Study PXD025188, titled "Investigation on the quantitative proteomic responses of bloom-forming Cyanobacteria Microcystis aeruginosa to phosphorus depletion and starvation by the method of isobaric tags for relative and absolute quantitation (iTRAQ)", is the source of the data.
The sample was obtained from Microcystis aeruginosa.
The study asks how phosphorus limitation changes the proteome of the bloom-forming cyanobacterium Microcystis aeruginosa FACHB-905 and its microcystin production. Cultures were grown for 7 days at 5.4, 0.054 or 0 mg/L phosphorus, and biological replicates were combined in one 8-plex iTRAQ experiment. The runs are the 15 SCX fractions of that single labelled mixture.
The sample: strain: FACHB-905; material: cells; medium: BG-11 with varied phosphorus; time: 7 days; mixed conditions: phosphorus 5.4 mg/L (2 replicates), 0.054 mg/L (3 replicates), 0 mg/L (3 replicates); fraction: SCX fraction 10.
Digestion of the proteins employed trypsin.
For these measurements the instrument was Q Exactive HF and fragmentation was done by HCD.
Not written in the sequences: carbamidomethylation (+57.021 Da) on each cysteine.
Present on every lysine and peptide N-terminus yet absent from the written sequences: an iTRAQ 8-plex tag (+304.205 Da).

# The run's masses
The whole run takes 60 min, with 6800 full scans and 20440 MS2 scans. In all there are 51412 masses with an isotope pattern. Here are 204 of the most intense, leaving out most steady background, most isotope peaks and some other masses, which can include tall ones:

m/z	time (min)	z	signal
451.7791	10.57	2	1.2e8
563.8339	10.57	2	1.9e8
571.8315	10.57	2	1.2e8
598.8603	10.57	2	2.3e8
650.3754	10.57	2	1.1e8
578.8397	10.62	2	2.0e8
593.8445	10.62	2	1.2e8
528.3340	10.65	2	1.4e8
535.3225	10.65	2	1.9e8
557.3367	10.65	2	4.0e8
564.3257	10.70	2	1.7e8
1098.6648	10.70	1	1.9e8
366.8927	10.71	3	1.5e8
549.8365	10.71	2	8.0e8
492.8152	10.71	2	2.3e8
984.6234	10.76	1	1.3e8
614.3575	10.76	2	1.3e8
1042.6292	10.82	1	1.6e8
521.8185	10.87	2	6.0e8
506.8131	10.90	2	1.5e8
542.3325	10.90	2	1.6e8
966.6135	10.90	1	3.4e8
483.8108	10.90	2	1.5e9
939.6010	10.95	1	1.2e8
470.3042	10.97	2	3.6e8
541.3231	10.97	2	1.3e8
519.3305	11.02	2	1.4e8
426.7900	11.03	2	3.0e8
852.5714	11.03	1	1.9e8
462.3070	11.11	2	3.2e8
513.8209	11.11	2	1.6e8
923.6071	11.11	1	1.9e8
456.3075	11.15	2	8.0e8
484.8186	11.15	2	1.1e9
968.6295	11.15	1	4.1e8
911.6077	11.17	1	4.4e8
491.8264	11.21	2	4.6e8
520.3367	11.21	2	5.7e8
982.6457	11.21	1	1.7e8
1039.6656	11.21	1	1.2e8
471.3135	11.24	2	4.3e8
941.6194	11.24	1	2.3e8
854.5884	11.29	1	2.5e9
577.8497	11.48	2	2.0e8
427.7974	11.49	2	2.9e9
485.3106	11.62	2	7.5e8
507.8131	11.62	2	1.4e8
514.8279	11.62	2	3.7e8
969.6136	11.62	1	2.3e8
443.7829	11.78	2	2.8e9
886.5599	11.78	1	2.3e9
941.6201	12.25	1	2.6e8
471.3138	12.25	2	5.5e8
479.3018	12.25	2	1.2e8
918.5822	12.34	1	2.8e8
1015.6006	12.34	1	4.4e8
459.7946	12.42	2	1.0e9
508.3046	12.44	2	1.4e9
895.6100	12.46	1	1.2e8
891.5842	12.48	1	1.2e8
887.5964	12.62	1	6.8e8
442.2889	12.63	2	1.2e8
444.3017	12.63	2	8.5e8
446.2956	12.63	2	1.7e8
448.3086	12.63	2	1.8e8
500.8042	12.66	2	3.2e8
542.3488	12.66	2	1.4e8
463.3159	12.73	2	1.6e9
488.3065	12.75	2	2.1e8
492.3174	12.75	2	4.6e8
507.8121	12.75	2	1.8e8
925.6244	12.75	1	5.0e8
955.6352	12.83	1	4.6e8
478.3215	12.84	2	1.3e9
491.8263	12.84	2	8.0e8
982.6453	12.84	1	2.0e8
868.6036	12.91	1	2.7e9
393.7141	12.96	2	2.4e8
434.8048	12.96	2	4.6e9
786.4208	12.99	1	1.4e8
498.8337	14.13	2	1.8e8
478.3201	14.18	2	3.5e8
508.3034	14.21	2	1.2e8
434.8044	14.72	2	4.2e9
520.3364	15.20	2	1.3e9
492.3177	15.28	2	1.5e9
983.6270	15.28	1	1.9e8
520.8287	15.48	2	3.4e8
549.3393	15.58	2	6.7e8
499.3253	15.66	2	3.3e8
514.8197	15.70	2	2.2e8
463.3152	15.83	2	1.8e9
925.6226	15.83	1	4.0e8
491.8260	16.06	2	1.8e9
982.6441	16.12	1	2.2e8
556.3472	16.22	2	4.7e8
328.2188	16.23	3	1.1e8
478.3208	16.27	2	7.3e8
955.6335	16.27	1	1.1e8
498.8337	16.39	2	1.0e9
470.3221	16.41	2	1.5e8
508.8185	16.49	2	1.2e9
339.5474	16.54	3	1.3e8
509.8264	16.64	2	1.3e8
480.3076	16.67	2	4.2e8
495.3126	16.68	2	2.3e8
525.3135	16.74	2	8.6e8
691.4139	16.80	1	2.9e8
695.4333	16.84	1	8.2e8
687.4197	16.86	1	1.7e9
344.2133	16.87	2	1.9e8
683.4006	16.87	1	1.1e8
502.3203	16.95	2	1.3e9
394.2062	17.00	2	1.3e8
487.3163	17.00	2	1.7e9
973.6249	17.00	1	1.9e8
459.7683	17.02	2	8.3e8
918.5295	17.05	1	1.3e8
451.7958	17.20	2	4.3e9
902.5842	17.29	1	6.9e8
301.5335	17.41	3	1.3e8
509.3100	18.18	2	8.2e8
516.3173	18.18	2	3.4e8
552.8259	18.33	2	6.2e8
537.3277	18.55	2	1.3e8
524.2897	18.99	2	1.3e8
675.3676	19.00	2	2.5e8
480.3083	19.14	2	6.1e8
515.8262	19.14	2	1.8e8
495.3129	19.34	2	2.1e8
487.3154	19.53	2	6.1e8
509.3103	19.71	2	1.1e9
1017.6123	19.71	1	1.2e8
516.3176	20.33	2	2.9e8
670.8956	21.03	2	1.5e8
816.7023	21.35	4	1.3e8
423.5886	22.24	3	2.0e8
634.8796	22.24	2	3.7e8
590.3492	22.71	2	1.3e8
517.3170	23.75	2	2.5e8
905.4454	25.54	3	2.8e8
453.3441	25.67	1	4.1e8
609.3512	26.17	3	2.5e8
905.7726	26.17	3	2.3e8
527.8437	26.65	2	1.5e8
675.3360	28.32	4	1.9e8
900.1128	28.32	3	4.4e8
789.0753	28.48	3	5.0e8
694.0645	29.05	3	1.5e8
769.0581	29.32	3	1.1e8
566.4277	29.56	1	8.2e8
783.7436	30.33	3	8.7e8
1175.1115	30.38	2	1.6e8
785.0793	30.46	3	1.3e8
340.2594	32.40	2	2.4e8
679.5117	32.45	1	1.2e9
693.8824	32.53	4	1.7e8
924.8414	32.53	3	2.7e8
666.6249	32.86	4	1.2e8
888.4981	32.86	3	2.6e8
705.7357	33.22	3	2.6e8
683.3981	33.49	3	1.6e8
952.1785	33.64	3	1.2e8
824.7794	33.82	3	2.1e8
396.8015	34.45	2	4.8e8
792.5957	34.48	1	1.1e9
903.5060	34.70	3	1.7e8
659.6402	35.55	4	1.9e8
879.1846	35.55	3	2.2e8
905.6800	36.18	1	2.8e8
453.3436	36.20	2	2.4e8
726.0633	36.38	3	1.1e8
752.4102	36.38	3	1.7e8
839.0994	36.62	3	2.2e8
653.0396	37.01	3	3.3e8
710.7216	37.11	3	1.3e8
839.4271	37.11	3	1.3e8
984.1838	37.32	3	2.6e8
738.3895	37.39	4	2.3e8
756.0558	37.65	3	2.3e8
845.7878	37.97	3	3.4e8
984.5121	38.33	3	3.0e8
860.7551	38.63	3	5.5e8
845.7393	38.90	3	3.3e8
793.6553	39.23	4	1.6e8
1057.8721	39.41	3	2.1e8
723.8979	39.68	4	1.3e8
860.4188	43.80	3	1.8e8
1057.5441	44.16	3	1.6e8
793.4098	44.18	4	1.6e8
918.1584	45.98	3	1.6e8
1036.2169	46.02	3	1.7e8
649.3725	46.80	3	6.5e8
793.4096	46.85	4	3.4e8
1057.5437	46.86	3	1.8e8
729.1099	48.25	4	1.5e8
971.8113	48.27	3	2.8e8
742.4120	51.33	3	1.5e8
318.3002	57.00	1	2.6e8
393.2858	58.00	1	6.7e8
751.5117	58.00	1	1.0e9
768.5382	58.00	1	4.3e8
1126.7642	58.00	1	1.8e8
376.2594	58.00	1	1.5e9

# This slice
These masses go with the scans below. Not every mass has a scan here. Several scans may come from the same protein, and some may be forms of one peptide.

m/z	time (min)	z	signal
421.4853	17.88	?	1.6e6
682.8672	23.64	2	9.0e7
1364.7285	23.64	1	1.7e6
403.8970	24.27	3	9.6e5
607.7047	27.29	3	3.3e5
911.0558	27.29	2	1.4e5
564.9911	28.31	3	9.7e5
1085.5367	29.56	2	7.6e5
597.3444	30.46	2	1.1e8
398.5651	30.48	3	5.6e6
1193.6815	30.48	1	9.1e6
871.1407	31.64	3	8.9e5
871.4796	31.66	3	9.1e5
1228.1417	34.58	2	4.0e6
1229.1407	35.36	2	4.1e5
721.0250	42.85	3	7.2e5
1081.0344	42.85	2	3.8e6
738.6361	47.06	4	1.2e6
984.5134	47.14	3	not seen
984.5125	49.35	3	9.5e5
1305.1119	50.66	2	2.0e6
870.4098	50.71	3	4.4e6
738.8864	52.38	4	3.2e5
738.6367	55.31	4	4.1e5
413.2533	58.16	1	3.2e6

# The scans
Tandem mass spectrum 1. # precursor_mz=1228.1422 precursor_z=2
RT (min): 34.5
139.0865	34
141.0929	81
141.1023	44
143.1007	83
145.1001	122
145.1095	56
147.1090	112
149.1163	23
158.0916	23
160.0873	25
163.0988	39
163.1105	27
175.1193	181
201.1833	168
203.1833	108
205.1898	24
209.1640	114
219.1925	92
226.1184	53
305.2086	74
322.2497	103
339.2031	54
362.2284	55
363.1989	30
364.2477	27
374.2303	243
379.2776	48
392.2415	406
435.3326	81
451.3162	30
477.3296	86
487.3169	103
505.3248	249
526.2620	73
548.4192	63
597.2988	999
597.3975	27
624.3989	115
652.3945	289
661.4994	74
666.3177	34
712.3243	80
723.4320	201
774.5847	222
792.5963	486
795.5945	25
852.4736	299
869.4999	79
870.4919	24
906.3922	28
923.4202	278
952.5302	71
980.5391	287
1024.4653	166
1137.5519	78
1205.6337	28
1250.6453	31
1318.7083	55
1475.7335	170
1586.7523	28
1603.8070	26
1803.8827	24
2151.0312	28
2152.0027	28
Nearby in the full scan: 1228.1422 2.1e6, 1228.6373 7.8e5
Candidate peptides: {"SLFAEQPQLITPGGN[+0.9840]AYTSR": "99%"}
What each peak is:
| m/z | ion |
|---|---|
| 597.2988 | y5 |
| 392.2415 | b1 |
| 852.4736 | b5 |
| 652.3945 | b3 |
| 980.5391 | b6 |
| 923.4202 | y9 |
| 505.3248 | b2 |
| 723.4320 | b4 |
| 175.1193 | y1 |
| 1475.7335 | y14 |
| 1024.4653 | y10 |
| 624.3989 | a3 |
| 487.3169 | b2-H2O |
| 477.3296 | a2 |
| 712.3243 | y6 |
| 1137.5519 | y11 |
| 526.2620 | y4 |
| 1318.7083 | b9 |
| 339.2031 | internal-PQL |
| 226.1184 | internal-QP |
| 1250.6453 | y12 |
| 363.1989 | y3 |
| 906.3922 | y9-NH3 |
| 1205.6337 | b8 |
| 364.2477 | a1 |
| 1603.8070 | y15 |
| 1803.8827 | y17 |
| 158.0916 | y1-NH3 |

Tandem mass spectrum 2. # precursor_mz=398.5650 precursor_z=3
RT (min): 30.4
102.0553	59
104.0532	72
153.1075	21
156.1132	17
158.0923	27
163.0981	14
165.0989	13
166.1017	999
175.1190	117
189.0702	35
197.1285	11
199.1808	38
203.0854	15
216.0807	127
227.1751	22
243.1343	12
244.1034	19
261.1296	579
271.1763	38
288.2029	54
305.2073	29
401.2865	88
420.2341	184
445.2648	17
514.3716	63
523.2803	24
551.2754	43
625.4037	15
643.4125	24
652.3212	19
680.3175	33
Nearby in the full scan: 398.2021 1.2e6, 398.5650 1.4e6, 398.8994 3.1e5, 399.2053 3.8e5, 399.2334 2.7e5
Candidate peptides: {"DMEIILR": "99%"}
What each peak is:
| m/z | ion |
|---|---|
| 420.2341 | b1 |
| 175.1190 | y1 |
| 401.2865 | y3 |
| 104.0532 | imm M |
| 514.3716 | y4 |
| 102.0553 | imm E |
| 288.2029 | y2 |
| 551.2754 | b2 |
| 271.1763 | y2-NH3 |
| 680.3175 | b3 |
| 158.0923 | y1-NH3 |
| 523.2803 | a2 |
| 643.4125 | y5 |
| 652.3212 | a3 |
| 625.4037 | y5-H2O |

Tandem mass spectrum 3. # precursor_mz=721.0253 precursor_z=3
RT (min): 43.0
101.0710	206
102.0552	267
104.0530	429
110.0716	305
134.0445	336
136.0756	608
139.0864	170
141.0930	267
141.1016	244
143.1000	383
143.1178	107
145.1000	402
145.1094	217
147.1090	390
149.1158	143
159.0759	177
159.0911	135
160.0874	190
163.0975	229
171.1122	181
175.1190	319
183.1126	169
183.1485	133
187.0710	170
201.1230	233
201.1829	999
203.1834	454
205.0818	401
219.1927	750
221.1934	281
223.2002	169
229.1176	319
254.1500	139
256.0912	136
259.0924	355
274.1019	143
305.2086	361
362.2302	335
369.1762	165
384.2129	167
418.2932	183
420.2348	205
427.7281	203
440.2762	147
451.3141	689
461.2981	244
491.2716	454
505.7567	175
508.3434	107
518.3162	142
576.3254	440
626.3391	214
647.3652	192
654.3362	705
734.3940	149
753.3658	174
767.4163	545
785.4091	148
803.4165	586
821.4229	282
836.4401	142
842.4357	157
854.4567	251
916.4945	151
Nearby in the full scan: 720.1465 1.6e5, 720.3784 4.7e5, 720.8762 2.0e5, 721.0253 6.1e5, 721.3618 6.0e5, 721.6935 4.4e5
Candidate peptides: {"GEYLSSSQLDALSAMVAD": "90%"}
What each peak is:
| m/z | ion |
|---|---|
| 654.3362 | b3 |
| 136.0756 | imm Y |
| 767.4163 | b4 |
| 491.2716 | b2 |
| 104.0530 | imm M |
| 205.0818 | y2 |
| 305.2086 | tag ion |
| 134.0445 | y1 |
| 362.2302 | b1 |
| 102.0552 | imm E |
| 854.4567 | b5 |
| 626.3391 | a3 |
| 101.0710 | imm Q |
| 187.0710 | y2-H2O |
| 836.4401 | b5-H2O |

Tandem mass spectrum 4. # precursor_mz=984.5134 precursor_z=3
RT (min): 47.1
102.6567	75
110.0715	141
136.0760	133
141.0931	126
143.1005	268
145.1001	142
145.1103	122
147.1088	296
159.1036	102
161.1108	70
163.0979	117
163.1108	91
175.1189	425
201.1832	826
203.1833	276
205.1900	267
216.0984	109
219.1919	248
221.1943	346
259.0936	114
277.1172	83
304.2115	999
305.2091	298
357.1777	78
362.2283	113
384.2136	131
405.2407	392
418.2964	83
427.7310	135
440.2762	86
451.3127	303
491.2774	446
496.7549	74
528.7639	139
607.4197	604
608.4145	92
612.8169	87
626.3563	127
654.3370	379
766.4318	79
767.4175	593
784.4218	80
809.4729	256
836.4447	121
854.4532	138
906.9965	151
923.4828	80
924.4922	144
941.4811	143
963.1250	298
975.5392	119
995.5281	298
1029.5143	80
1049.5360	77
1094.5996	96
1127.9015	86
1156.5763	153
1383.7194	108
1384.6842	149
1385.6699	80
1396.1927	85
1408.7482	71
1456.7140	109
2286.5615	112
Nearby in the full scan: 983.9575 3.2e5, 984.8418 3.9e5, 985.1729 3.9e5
Relative to scan 3, the neutral mass is about 790.46 Da heavier. Shared peaks include scan 3's b1, b2, b3, b4 and b5. Moved by the same mass: that scan's y1 to 924.4922 (y5 here), y2 to 995.5281 (y6 here).
Candidate peptides: {"GEYLSSSQLDALSAMVADSN[+0.9840]KR": "99%"}
What each peak is:
| m/z | ion |
|---|---|
| 304.2115 | y2^2 |
| 607.4197 | y2 |
| 767.4175 | b4 |
| 491.2774 | b2 |
| 175.1189 | y1 |
| 405.2407 | y4^2 |
| 654.3370 | b3 |
| 305.2091 | tag ion |
| 995.5281 | y6 |
| 809.4729 | y4 |
| 1156.5763 | b8 |
| 1384.6842 | b10 |
| 924.4922 | y5 |
| 941.4811 | b6 |
| 854.4532 | b5 |
| 136.0760 | imm Y |
| 836.4447 | b5-H2O |
| 362.2283 | b1 |
| 216.0984 | internal-SQ |
| 1383.7194 | y10 |
| 1094.5996 | y7 |
| 923.4828 | b6-H2O |
| 784.4218 | y12^2 |
| 357.1777 | internal-QLD |
| 1049.5360 | y17^2 |

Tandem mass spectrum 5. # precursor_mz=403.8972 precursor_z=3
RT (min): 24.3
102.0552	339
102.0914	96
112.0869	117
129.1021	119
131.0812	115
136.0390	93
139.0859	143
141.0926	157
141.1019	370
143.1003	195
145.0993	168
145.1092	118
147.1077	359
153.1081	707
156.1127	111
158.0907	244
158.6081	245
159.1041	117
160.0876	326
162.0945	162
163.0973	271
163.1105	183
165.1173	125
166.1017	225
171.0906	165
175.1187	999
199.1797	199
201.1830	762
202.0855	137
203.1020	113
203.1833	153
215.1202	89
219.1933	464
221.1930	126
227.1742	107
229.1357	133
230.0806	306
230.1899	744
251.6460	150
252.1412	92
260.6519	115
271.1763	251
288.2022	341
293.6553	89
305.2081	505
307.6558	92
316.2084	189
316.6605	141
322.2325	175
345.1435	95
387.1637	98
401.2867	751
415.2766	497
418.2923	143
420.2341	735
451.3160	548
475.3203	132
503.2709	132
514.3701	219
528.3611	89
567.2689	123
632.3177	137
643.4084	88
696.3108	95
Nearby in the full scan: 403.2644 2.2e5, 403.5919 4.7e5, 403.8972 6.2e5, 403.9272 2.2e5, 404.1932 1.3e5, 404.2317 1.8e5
Against scan 2, this peptide measures about 16.00 Da heavier. Recurring here: that scan's b1, y1, y2, y3, y4 and y5. Shifted by that mass: scan 2's b2 to 567.2689, b3 to 696.3108.
Candidate peptides: {"DM[+15.9949]EIILR": "99%"}
What each peak is:
| m/z | ion |
|---|---|
| 175.1187 | y1 |
| 401.2867 | y3 |
| 420.2341 | b1 |
| 288.2022 | y2 |
| 102.0552 | imm E |
| 271.1763 | y2-NH3 |
| 158.0907 | y1-NH3 |
| 514.3701 | y4 |
| 632.3177 | b3-CH4SO |
| 503.2709 | b2-CH4SO |
| 567.2689 | b2 |
| 112.0869 | imm R-NH3 |
| 696.3108 | b3 |
| 643.4084 | y5 |

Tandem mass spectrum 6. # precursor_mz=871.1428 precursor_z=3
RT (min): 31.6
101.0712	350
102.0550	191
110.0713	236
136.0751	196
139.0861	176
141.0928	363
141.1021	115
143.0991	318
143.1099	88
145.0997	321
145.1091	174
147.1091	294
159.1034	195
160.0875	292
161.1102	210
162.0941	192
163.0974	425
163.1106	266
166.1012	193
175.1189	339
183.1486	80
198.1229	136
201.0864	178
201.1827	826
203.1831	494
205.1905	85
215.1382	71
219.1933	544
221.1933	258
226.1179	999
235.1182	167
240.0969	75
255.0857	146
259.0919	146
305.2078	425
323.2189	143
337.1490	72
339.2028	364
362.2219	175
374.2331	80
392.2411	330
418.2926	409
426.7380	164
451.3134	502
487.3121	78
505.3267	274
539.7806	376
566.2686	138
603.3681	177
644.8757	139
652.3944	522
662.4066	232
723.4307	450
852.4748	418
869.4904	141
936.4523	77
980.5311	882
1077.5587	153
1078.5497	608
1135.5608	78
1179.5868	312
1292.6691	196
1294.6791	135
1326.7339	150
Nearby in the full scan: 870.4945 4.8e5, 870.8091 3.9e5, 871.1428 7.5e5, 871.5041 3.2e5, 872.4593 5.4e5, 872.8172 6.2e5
Candidate peptides: {"SLFAEQPQLITPGGNAYTSRR with an M+1 precursor": "98%"}
What each peak is:
| m/z | ion |
|---|---|
| 980.5311 | b6 |
| 1078.5497 | y10 |
| 652.3944 | b3 |
| 723.4307 | b4 |
| 852.4748 | b5 |
| 539.7806 | y10^2 |
| 339.2028 | internal-PQL |
| 101.0712 | imm Q |
| 175.1189 | y1 |
| 392.2411 | b1 |
| 1179.5868 | y11 |
| 505.3267 | b2 |
| 136.0751 | imm Y |
| 1292.6691 | y12 |
| 102.0550 | imm E |
| 487.3121 | b2-H2O |

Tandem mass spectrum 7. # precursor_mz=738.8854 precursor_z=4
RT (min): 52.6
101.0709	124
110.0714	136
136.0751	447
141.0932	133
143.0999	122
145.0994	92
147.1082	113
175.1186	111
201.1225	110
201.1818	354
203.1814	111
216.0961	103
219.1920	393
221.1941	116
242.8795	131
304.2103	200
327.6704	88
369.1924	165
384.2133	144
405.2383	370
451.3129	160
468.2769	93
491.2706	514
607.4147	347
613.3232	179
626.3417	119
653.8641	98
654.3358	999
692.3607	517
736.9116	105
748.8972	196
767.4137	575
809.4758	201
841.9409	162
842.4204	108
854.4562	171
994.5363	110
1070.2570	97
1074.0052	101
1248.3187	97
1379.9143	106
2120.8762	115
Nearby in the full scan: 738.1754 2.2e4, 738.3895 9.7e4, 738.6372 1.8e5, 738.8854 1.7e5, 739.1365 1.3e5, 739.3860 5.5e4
Candidate peptides: {"GEYLSSSQLDALSAMVADSN[+0.9840]KR with an M+1 precursor": "90%"}
What each peak is:
| m/z | ion |
|---|---|
| 654.3358 | b3 |
| 767.4137 | b4 |
| 692.3607 | y10^2 |
| 491.2706 | b2 |
| 136.0751 | imm Y |
| 405.2383 | y4^2 |
| 607.4147 | y2 |
| 809.4758 | y4 |
| 304.2103 | y2^2 |
| 748.8972 | y11^2 |
| 613.3232 | y8^2 |
| 854.4562 | b5 |
| 841.9409 | y13^2 |
| 101.0709 | imm Q |
| 626.3417 | a3 |
| 175.1186 | y1 |
| 201.1225 | internal-LS |
| 216.0961 | internal-SQ |

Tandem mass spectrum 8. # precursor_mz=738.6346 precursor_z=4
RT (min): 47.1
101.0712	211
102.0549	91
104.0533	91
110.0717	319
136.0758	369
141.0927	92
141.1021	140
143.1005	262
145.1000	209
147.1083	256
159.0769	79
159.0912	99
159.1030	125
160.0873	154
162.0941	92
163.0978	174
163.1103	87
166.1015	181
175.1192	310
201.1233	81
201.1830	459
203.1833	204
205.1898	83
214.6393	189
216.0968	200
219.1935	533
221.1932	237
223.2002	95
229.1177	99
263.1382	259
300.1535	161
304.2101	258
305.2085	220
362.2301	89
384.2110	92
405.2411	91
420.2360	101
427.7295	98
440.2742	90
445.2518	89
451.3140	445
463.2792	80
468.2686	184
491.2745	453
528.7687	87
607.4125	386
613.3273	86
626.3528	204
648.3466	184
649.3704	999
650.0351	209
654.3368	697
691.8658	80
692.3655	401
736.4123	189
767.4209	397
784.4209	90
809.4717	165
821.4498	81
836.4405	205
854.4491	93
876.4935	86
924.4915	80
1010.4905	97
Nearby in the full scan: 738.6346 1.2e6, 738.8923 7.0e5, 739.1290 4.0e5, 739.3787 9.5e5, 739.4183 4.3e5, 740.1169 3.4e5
The same neutral mass as scan 4, in a different charge state and at about the same time. The peaks in common include that scan's b5, y1, y2, y2^2, y4, y4^2, y5 and y12^2.
Candidate peptides: {"GEYLSSSQLDALSAMVADSN[+0.9840]KR": "99%"}
What each peak is:
| m/z | ion |
|---|---|
| 654.3368 | b3 |
| 491.2745 | b2 |
| 692.3655 | y10^2 |
| 767.4209 | b4 |
| 607.4125 | y2 |
| 136.0758 | imm Y |
| 175.1192 | y1 |
| 304.2101 | y2^2 |
| 305.2085 | tag ion |
| 101.0712 | imm Q |
| 836.4405 | b5-H2O |
| 626.3528 | a3 |
| 809.4717 | y4 |
| 300.1535 | internal-LDA |
| 1010.4905 | b7-H2O |
| 854.4491 | b5 |
| 405.2411 | y4^2 |
| 102.0549 | imm E |
| 104.0533 | imm M |
| 784.4209 | y12^2 |
| 362.2301 | b1 |
| 613.3273 | y8^2 |
| 463.2792 | a2 |
| 924.4915 | y5 |

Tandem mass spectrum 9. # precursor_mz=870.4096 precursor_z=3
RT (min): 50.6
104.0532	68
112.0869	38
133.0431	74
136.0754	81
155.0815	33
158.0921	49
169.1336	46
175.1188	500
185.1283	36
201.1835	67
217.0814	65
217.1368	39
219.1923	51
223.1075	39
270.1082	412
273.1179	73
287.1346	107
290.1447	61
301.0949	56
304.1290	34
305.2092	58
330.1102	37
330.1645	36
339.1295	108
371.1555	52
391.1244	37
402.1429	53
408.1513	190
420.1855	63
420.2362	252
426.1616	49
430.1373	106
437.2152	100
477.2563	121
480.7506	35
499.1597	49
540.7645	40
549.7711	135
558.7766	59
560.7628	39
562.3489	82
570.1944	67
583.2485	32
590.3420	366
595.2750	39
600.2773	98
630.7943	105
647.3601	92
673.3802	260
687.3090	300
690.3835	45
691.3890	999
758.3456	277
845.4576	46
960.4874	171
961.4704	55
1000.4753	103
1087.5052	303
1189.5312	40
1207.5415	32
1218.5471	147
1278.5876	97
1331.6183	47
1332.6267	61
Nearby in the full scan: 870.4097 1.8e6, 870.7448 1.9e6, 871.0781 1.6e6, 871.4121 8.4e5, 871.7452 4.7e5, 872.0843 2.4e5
Candidate peptides: {"N[+0.9840]GITPGDCSALMSEIASYFDR": "99%"}
What each peak is:
| m/z | ion |
|---|---|
| 691.3890 | b4 |
| 175.1188 | y1 |
| 270.1082 | internal-PGD |
| 590.3420 | b3 |
| 1087.5052 | y9 |
| 687.3090 | y5 |
| 758.3456 | y6 |
| 673.3802 | b4-H2O |
| 420.2362 | b1 |
| 960.4874 | b7 |
| 1218.5471 | y10 |
| 477.2563 | b2 |
| 430.1373 | internal-PGDC |
| 1000.4753 | y8 |
| 437.2152 | y3 |
| 600.2773 | y4 |
| 1278.5876 | b10 |
| 562.3489 | a3 |
| 136.0754 | imm Y |
| 133.0431 | imm C(cam) |
| 273.1179 | y2-NH3 |
| 104.0532 | imm M |
| 217.0814 | internal-SE |
| 420.1855 | y3-NH3 |
| 290.1447 | y2 |
| 1332.6267 | y11 iso1 |
| 305.2092 | tag ion |
| 371.1555 | internal-TPGD |
| 158.0921 | y1-NH3 |
| 426.1616 | internal-YFD |
| 1331.6183 | y11 |
| 845.4576 | b6 |
| 1189.5312 | b9-H2O |
| 112.0869 | imm R-NH3 |
| 185.1283 | internal-AL |
| 330.1645 | internal-SEI |
| 155.0815 | internal-PG |
| 1207.5415 | b9 |
| 583.2485 | y4-NH3 |

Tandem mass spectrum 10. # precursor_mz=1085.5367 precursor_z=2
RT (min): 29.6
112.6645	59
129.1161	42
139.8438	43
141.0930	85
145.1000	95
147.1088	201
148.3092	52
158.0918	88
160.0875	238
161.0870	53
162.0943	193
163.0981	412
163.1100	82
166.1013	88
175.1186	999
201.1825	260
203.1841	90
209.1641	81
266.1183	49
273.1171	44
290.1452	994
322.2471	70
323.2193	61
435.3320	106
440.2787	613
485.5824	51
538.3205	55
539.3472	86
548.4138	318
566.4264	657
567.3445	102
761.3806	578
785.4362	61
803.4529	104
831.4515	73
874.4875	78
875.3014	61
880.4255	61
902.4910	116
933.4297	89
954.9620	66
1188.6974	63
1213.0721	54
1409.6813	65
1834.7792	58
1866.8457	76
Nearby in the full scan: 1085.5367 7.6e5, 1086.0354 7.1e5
Candidate peptides: {"YVTYATFSGDGSVLDDR": "90%"}
What each peak is:
| m/z | ion |
|---|---|
| 175.1186 | y1 |
| 290.1452 | y2 |
| 440.2787 | a1 |
| 761.3806 | y7 |
| 902.4910 | b5 |
| 567.3445 | b2 |
| 933.4297 | y9 |
| 158.0918 | y1-NH3 |
| 539.3472 | a2 |
| 831.4515 | b4 |
| 1409.6813 | b10 |
| 273.1171 | y2-NH3 |

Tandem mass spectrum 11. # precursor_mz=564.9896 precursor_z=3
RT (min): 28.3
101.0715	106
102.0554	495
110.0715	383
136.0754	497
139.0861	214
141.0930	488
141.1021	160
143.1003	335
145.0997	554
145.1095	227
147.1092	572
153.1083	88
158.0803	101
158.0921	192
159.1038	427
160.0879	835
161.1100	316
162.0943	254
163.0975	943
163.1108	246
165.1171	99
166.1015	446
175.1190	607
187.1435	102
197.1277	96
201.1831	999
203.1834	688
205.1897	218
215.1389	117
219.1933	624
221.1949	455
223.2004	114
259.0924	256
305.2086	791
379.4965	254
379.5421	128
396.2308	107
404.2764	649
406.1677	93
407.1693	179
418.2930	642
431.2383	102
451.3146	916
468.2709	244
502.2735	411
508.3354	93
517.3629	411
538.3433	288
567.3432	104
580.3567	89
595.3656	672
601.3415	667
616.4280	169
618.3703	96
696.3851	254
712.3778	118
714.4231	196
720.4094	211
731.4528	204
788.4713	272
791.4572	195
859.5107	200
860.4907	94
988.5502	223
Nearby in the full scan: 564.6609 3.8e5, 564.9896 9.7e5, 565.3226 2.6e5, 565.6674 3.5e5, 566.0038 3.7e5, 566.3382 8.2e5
Candidate peptides: {"ITSNASTIVANAAR": "99%"}
What each peak is:
| m/z | ion |
|---|---|
| 601.3415 | y6 |
| 418.2930 | b1 |
| 175.1190 | y1 |
| 502.2735 | y5 |
| 720.4094 | b4 |
| 714.4231 | y7 |
| 791.4572 | b5 |
| 158.0921 | y1-NH3 |
| 431.2383 | y4 |
| 860.4907 | b6-H2O |

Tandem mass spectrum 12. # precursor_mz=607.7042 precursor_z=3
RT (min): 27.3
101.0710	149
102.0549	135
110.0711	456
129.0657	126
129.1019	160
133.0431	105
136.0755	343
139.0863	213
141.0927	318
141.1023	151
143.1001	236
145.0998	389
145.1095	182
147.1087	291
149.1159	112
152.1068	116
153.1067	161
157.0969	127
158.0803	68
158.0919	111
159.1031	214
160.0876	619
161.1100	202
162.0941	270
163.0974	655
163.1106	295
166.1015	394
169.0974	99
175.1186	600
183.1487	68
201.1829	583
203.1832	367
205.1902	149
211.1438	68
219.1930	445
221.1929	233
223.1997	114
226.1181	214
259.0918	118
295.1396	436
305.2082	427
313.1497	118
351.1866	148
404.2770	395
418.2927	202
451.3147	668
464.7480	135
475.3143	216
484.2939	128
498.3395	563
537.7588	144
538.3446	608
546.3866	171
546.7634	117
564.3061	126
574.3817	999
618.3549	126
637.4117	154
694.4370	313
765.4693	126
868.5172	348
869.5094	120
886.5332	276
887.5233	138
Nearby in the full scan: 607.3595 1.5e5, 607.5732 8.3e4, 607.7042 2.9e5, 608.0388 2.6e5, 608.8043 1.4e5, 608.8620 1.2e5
Candidate peptides: {"LGVPGASVAAGVSK": "99%"}
What each peak is:
| m/z | ion |
|---|---|
| 574.3817 | b3 |
| 451.3147 | y1 |
| 538.3446 | y2 |
| 305.2082 | tag ion |
| 868.5172 | b7-H2O |
| 694.4370 | y4 |
| 475.3143 | b2 |
| 226.1181 | internal-PGA |
| 418.2927 | b1 |
| 546.3866 | a3 |
| 637.4117 | y3 |
| 765.4693 | y5 |
| 313.1497 | internal-PGAS |

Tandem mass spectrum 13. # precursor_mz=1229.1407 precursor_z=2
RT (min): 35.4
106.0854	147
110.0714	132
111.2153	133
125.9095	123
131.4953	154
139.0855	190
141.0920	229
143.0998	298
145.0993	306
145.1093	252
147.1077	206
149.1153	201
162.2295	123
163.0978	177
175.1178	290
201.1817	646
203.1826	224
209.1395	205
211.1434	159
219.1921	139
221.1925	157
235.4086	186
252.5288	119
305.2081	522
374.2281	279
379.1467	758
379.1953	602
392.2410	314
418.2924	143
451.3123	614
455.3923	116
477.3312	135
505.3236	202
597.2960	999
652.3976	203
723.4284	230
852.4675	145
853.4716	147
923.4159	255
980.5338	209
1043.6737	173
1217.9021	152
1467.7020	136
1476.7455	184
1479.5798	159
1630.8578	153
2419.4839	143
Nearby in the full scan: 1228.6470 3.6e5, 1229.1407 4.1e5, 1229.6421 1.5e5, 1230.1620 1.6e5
Candidate peptides: {"SLFAEQPQLITPGGN[+0.9840]AYTSR with an M+2 precursor": "80%"}
What each peak is:
| m/z | ion |
|---|---|
| 597.2960 | y5 |
| 305.2081 | tag ion |
| 392.2410 | b1 |
| 175.1178 | y1 |
| 923.4159 | y9 |
| 723.4284 | b4 |
| 980.5338 | b6 |
| 652.3976 | b3 |
| 505.3236 | b2 |
| 853.4716 | b5 iso1 |
| 852.4675 | b5 |
| 477.3312 | a2 |

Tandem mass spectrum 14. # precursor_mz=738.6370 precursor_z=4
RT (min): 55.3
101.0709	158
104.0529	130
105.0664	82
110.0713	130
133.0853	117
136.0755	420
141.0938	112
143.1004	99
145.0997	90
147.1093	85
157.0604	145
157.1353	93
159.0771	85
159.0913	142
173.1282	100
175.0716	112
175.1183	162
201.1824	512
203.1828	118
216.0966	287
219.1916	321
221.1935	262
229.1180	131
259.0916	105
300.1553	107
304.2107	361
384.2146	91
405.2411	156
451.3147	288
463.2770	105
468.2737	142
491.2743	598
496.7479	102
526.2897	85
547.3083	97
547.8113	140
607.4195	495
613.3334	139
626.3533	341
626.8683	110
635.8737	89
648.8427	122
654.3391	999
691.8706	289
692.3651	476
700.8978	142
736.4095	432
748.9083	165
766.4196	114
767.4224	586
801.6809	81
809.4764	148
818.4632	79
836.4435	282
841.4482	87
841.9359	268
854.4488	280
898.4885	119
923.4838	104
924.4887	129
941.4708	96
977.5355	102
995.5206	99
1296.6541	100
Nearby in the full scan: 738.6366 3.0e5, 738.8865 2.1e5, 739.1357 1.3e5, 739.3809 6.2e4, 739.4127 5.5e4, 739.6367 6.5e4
The same neutral mass as scan 4, at another charge, but 8 min later. Shared peaks include scan 4's b5, b6, y1, y2, y2^2, y4, y4^2 and y5.
Candidate peptides: {"GEYLSSSQLDALSAMVADSN[+0.9840]KR": "99%"}
What each peak is:
| m/z | ion |
|---|---|
| 654.3391 | b3 |
| 491.2743 | b2 |
| 767.4224 | b4 |
| 607.4195 | y2 |
| 692.3651 | y10^2 |
| 136.0755 | imm Y |
| 304.2107 | y2^2 |
| 626.3533 | a3 |
| 216.0966 | internal-SQ |
| 836.4435 | b5-H2O |
| 854.4488 | b5 |
| 841.9359 | y13^2 |
| 748.9083 | y11^2 |
| 175.1183 | y1 |
| 101.0709 | imm Q |
| 405.2411 | y4^2 |
| 809.4764 | y4 |
| 157.0604 | internal-SS-H2O |
| 547.8113 | y7^2 |
| 613.3334 | y8^2 |
| 229.1180 | internal-LD |
| 104.0529 | imm M |
| 924.4887 | y5 |
| 648.8427 | y9^2 |
| 898.4885 | y14^2 |
| 175.0716 | internal-SS |
| 300.1553 | internal-LDA |
| 463.2770 | a2 |
| 923.4838 | b6-H2O |
| 977.5355 | y6-H2O |
| 941.4708 | b6 |
| 159.0771 | internal-SA |

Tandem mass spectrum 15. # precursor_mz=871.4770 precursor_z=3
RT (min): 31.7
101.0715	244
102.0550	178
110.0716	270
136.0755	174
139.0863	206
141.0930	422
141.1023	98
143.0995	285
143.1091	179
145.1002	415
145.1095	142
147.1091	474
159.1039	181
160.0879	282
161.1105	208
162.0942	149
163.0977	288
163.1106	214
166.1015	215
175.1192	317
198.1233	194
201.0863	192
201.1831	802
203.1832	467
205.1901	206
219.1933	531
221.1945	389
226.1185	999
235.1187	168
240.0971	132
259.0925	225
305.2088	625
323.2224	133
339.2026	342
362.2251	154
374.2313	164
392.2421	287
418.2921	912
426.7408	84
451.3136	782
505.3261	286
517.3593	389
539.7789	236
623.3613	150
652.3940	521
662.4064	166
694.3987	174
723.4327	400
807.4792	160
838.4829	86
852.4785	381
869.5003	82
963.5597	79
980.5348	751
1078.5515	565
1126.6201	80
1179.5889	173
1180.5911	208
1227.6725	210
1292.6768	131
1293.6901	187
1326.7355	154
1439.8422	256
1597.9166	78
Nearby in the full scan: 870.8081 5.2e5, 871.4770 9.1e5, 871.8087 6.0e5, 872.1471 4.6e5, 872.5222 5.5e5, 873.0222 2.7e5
Candidate peptides: {"SLFAEQPQLITPGGNAYTSRR with an M+2 precursor": "98%"}
What each peak is:
| m/z | ion |
|---|---|
| 980.5348 | b6 |
| 1078.5515 | y10 |
| 652.3940 | b3 |
| 723.4327 | b4 |
| 852.4785 | b5 |
| 339.2026 | internal-PQL |
| 175.1192 | y1 |
| 392.2421 | b1 |
| 505.3261 | b2 |
| 101.0715 | imm Q |
| 539.7789 | y10^2 |
| 1180.5911 | y11 iso1 |
| 1293.6901 | y12 iso1 |
| 102.0550 | imm E |
| 136.0755 | imm Y |
| 1179.5889 | y11 |
| 1292.6768 | y12 |

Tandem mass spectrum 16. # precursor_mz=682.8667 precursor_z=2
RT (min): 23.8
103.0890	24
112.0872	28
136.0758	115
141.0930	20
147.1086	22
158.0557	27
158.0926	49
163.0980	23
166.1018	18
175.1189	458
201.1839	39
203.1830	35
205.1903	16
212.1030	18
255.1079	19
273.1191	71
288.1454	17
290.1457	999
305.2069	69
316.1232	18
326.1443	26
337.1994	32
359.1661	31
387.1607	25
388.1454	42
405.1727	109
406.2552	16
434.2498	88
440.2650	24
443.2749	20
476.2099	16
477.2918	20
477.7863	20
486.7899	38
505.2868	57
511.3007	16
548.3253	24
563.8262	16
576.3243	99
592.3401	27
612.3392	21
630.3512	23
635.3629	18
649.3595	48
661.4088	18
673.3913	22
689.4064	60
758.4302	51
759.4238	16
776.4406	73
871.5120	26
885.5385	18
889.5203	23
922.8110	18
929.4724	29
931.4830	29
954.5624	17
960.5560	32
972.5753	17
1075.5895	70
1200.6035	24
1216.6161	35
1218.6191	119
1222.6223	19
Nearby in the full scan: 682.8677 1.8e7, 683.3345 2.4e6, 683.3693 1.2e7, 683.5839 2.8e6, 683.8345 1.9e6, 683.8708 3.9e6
Candidate peptides: {"EAALSIAN[+0.9840]DR": "99%"}
What each peak is:
| m/z | ion |
|---|---|
| 290.1457 | y2 |
| 175.1189 | y1 |
| 405.1727 | y3 |
| 576.3243 | b3 |
| 434.2498 | b1 |
| 776.4406 | b5 |
| 273.1191 | y2-NH3 |
| 1075.5895 | b8 |
| 689.4064 | b4 |
| 505.2868 | b2 |
| 758.4302 | b5-H2O |
| 158.0926 | y1-NH3 |
| 388.1454 | y3-NH3 |
| 960.5560 | b7 |
| 931.4830 | y9 |
| 112.0872 | imm R-NH3 |
| 871.5120 | b6-H2O |
| 387.1607 | y3-H2O |
| 548.3253 | a3 |
| 889.5203 | b6 |
| 477.2918 | a2 |
| 476.2099 | y4 |
| 406.2552 | a1 |

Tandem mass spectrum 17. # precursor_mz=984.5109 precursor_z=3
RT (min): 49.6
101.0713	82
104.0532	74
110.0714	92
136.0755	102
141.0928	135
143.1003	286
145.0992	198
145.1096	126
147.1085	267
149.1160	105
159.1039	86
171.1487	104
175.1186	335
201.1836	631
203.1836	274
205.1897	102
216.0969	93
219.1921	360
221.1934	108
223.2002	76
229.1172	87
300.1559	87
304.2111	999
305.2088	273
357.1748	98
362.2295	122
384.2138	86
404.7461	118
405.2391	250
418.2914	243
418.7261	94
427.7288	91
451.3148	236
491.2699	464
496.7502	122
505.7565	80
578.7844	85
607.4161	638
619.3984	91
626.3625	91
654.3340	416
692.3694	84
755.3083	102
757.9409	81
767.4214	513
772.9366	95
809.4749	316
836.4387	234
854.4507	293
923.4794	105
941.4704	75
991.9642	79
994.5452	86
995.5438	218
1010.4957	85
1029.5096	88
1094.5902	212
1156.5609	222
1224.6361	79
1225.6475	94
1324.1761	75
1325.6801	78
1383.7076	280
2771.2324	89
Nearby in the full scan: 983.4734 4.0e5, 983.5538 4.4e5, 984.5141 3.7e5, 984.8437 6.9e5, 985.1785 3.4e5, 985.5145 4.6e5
The same neutral mass as scan 8, at another charge, but 3 min later. Shared peaks include that scan's b4, b5, y1, y2, y2^2, y4, y4^2 and y10^2.
Candidate peptides: {"GEYLSSSQLDALSAMVADSN[+0.9840]KR": "99%"}
What each peak is:
| m/z | ion |
|---|---|
| 304.2111 | y2^2 |
| 607.4161 | y2 |
| 767.4214 | b4 |
| 491.2699 | b2 |
| 654.3340 | b3 |
| 175.1186 | y1 |
| 809.4749 | y4 |
| 854.4507 | b5 |
| 1383.7076 | y10 |
| 305.2088 | tag ion |
| 405.2391 | y4^2 |
| 836.4387 | b5-H2O |
| 1156.5609 | b8 |
| 995.5438 | y6 |
| 1094.5902 | y7 |
| 362.2295 | b1 |
| 923.4794 | b6-H2O |
| 136.0755 | imm Y |
| 357.1748 | internal-QLD |
| 1225.6475 | y8 |
| 216.0969 | internal-SQ |
| 229.1172 | internal-LD |
| 300.1559 | internal-LDA |
| 1010.4957 | b7-H2O |
| 692.3694 | y10^2 |
| 101.0713 | imm Q |
| 941.4704 | b6 |
| 104.0532 | imm M |

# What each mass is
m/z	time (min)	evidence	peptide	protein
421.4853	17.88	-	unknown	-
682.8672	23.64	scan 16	EAALSIAN[+0.9840]DR	cpcB1
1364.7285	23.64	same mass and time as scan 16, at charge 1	EAALSIAN[+0.9840]DR	cpcB1
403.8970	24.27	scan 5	DM[+15.9949]EIILR	cpcB1
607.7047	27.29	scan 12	LGVPGASVAAGVSK	cpcB1
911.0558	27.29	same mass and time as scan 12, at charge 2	LGVPGASVAAGVSK	cpcB1
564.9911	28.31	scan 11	ITSNASTIVANAAR	cpcB1
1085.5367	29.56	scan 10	YVTYATFSGDGSVLDDR	cpcB1
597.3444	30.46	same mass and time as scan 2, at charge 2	DMEIILR	cpcB1
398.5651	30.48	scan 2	DMEIILR	cpcB1
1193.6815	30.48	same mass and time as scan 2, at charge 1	DMEIILR	cpcB1
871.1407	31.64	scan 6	SLFAEQPQLITPGGNAYTSRR with an M+1 precursor	cpcB1
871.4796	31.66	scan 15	SLFAEQPQLITPGGNAYTSRR with an M+2 precursor	cpcB1
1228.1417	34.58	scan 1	SLFAEQPQLITPGGN[+0.9840]AYTSR	cpcB1
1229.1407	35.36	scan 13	SLFAEQPQLITPGGN[+0.9840]AYTSR with an M+2 precursor (uncertain)	cpcB1, if the peptide is right
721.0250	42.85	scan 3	GEYLSSSQLDALSAMVAD	cpcB1
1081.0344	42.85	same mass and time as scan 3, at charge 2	GEYLSSSQLDALSAMVAD	cpcB1
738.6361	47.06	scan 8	GEYLSSSQLDALSAMVADSN[+0.9840]KR	cpcB1
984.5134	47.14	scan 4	GEYLSSSQLDALSAMVADSN[+0.9840]KR	cpcB1
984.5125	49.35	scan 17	GEYLSSSQLDALSAMVADSN[+0.9840]KR	cpcB1
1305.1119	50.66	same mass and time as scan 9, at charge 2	N[+0.9840]GITPGDCSALMSEIASYFDR	cpcB1
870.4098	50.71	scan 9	N[+0.9840]GITPGDCSALMSEIASYFDR	cpcB1
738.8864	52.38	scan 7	GEYLSSSQLDALSAMVADSN[+0.9840]KR with an M+1 precursor	cpcB1
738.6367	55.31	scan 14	GEYLSSSQLDALSAMVADSN[+0.9840]KR	cpcB1
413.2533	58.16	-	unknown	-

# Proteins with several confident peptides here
- Scans 1, 2, 3, 4, 5, 6, 7, 8, 9, 10, 11, 12, 14, 15, 16 and 17: 10 peptides of Phycocyanin beta subunit (cpcB1, B0JHB5). These scans cover residues 16-37, 44-78, 85-108, 120-133 and 136-166 of its 172 residues. Scan 13 may belong here too.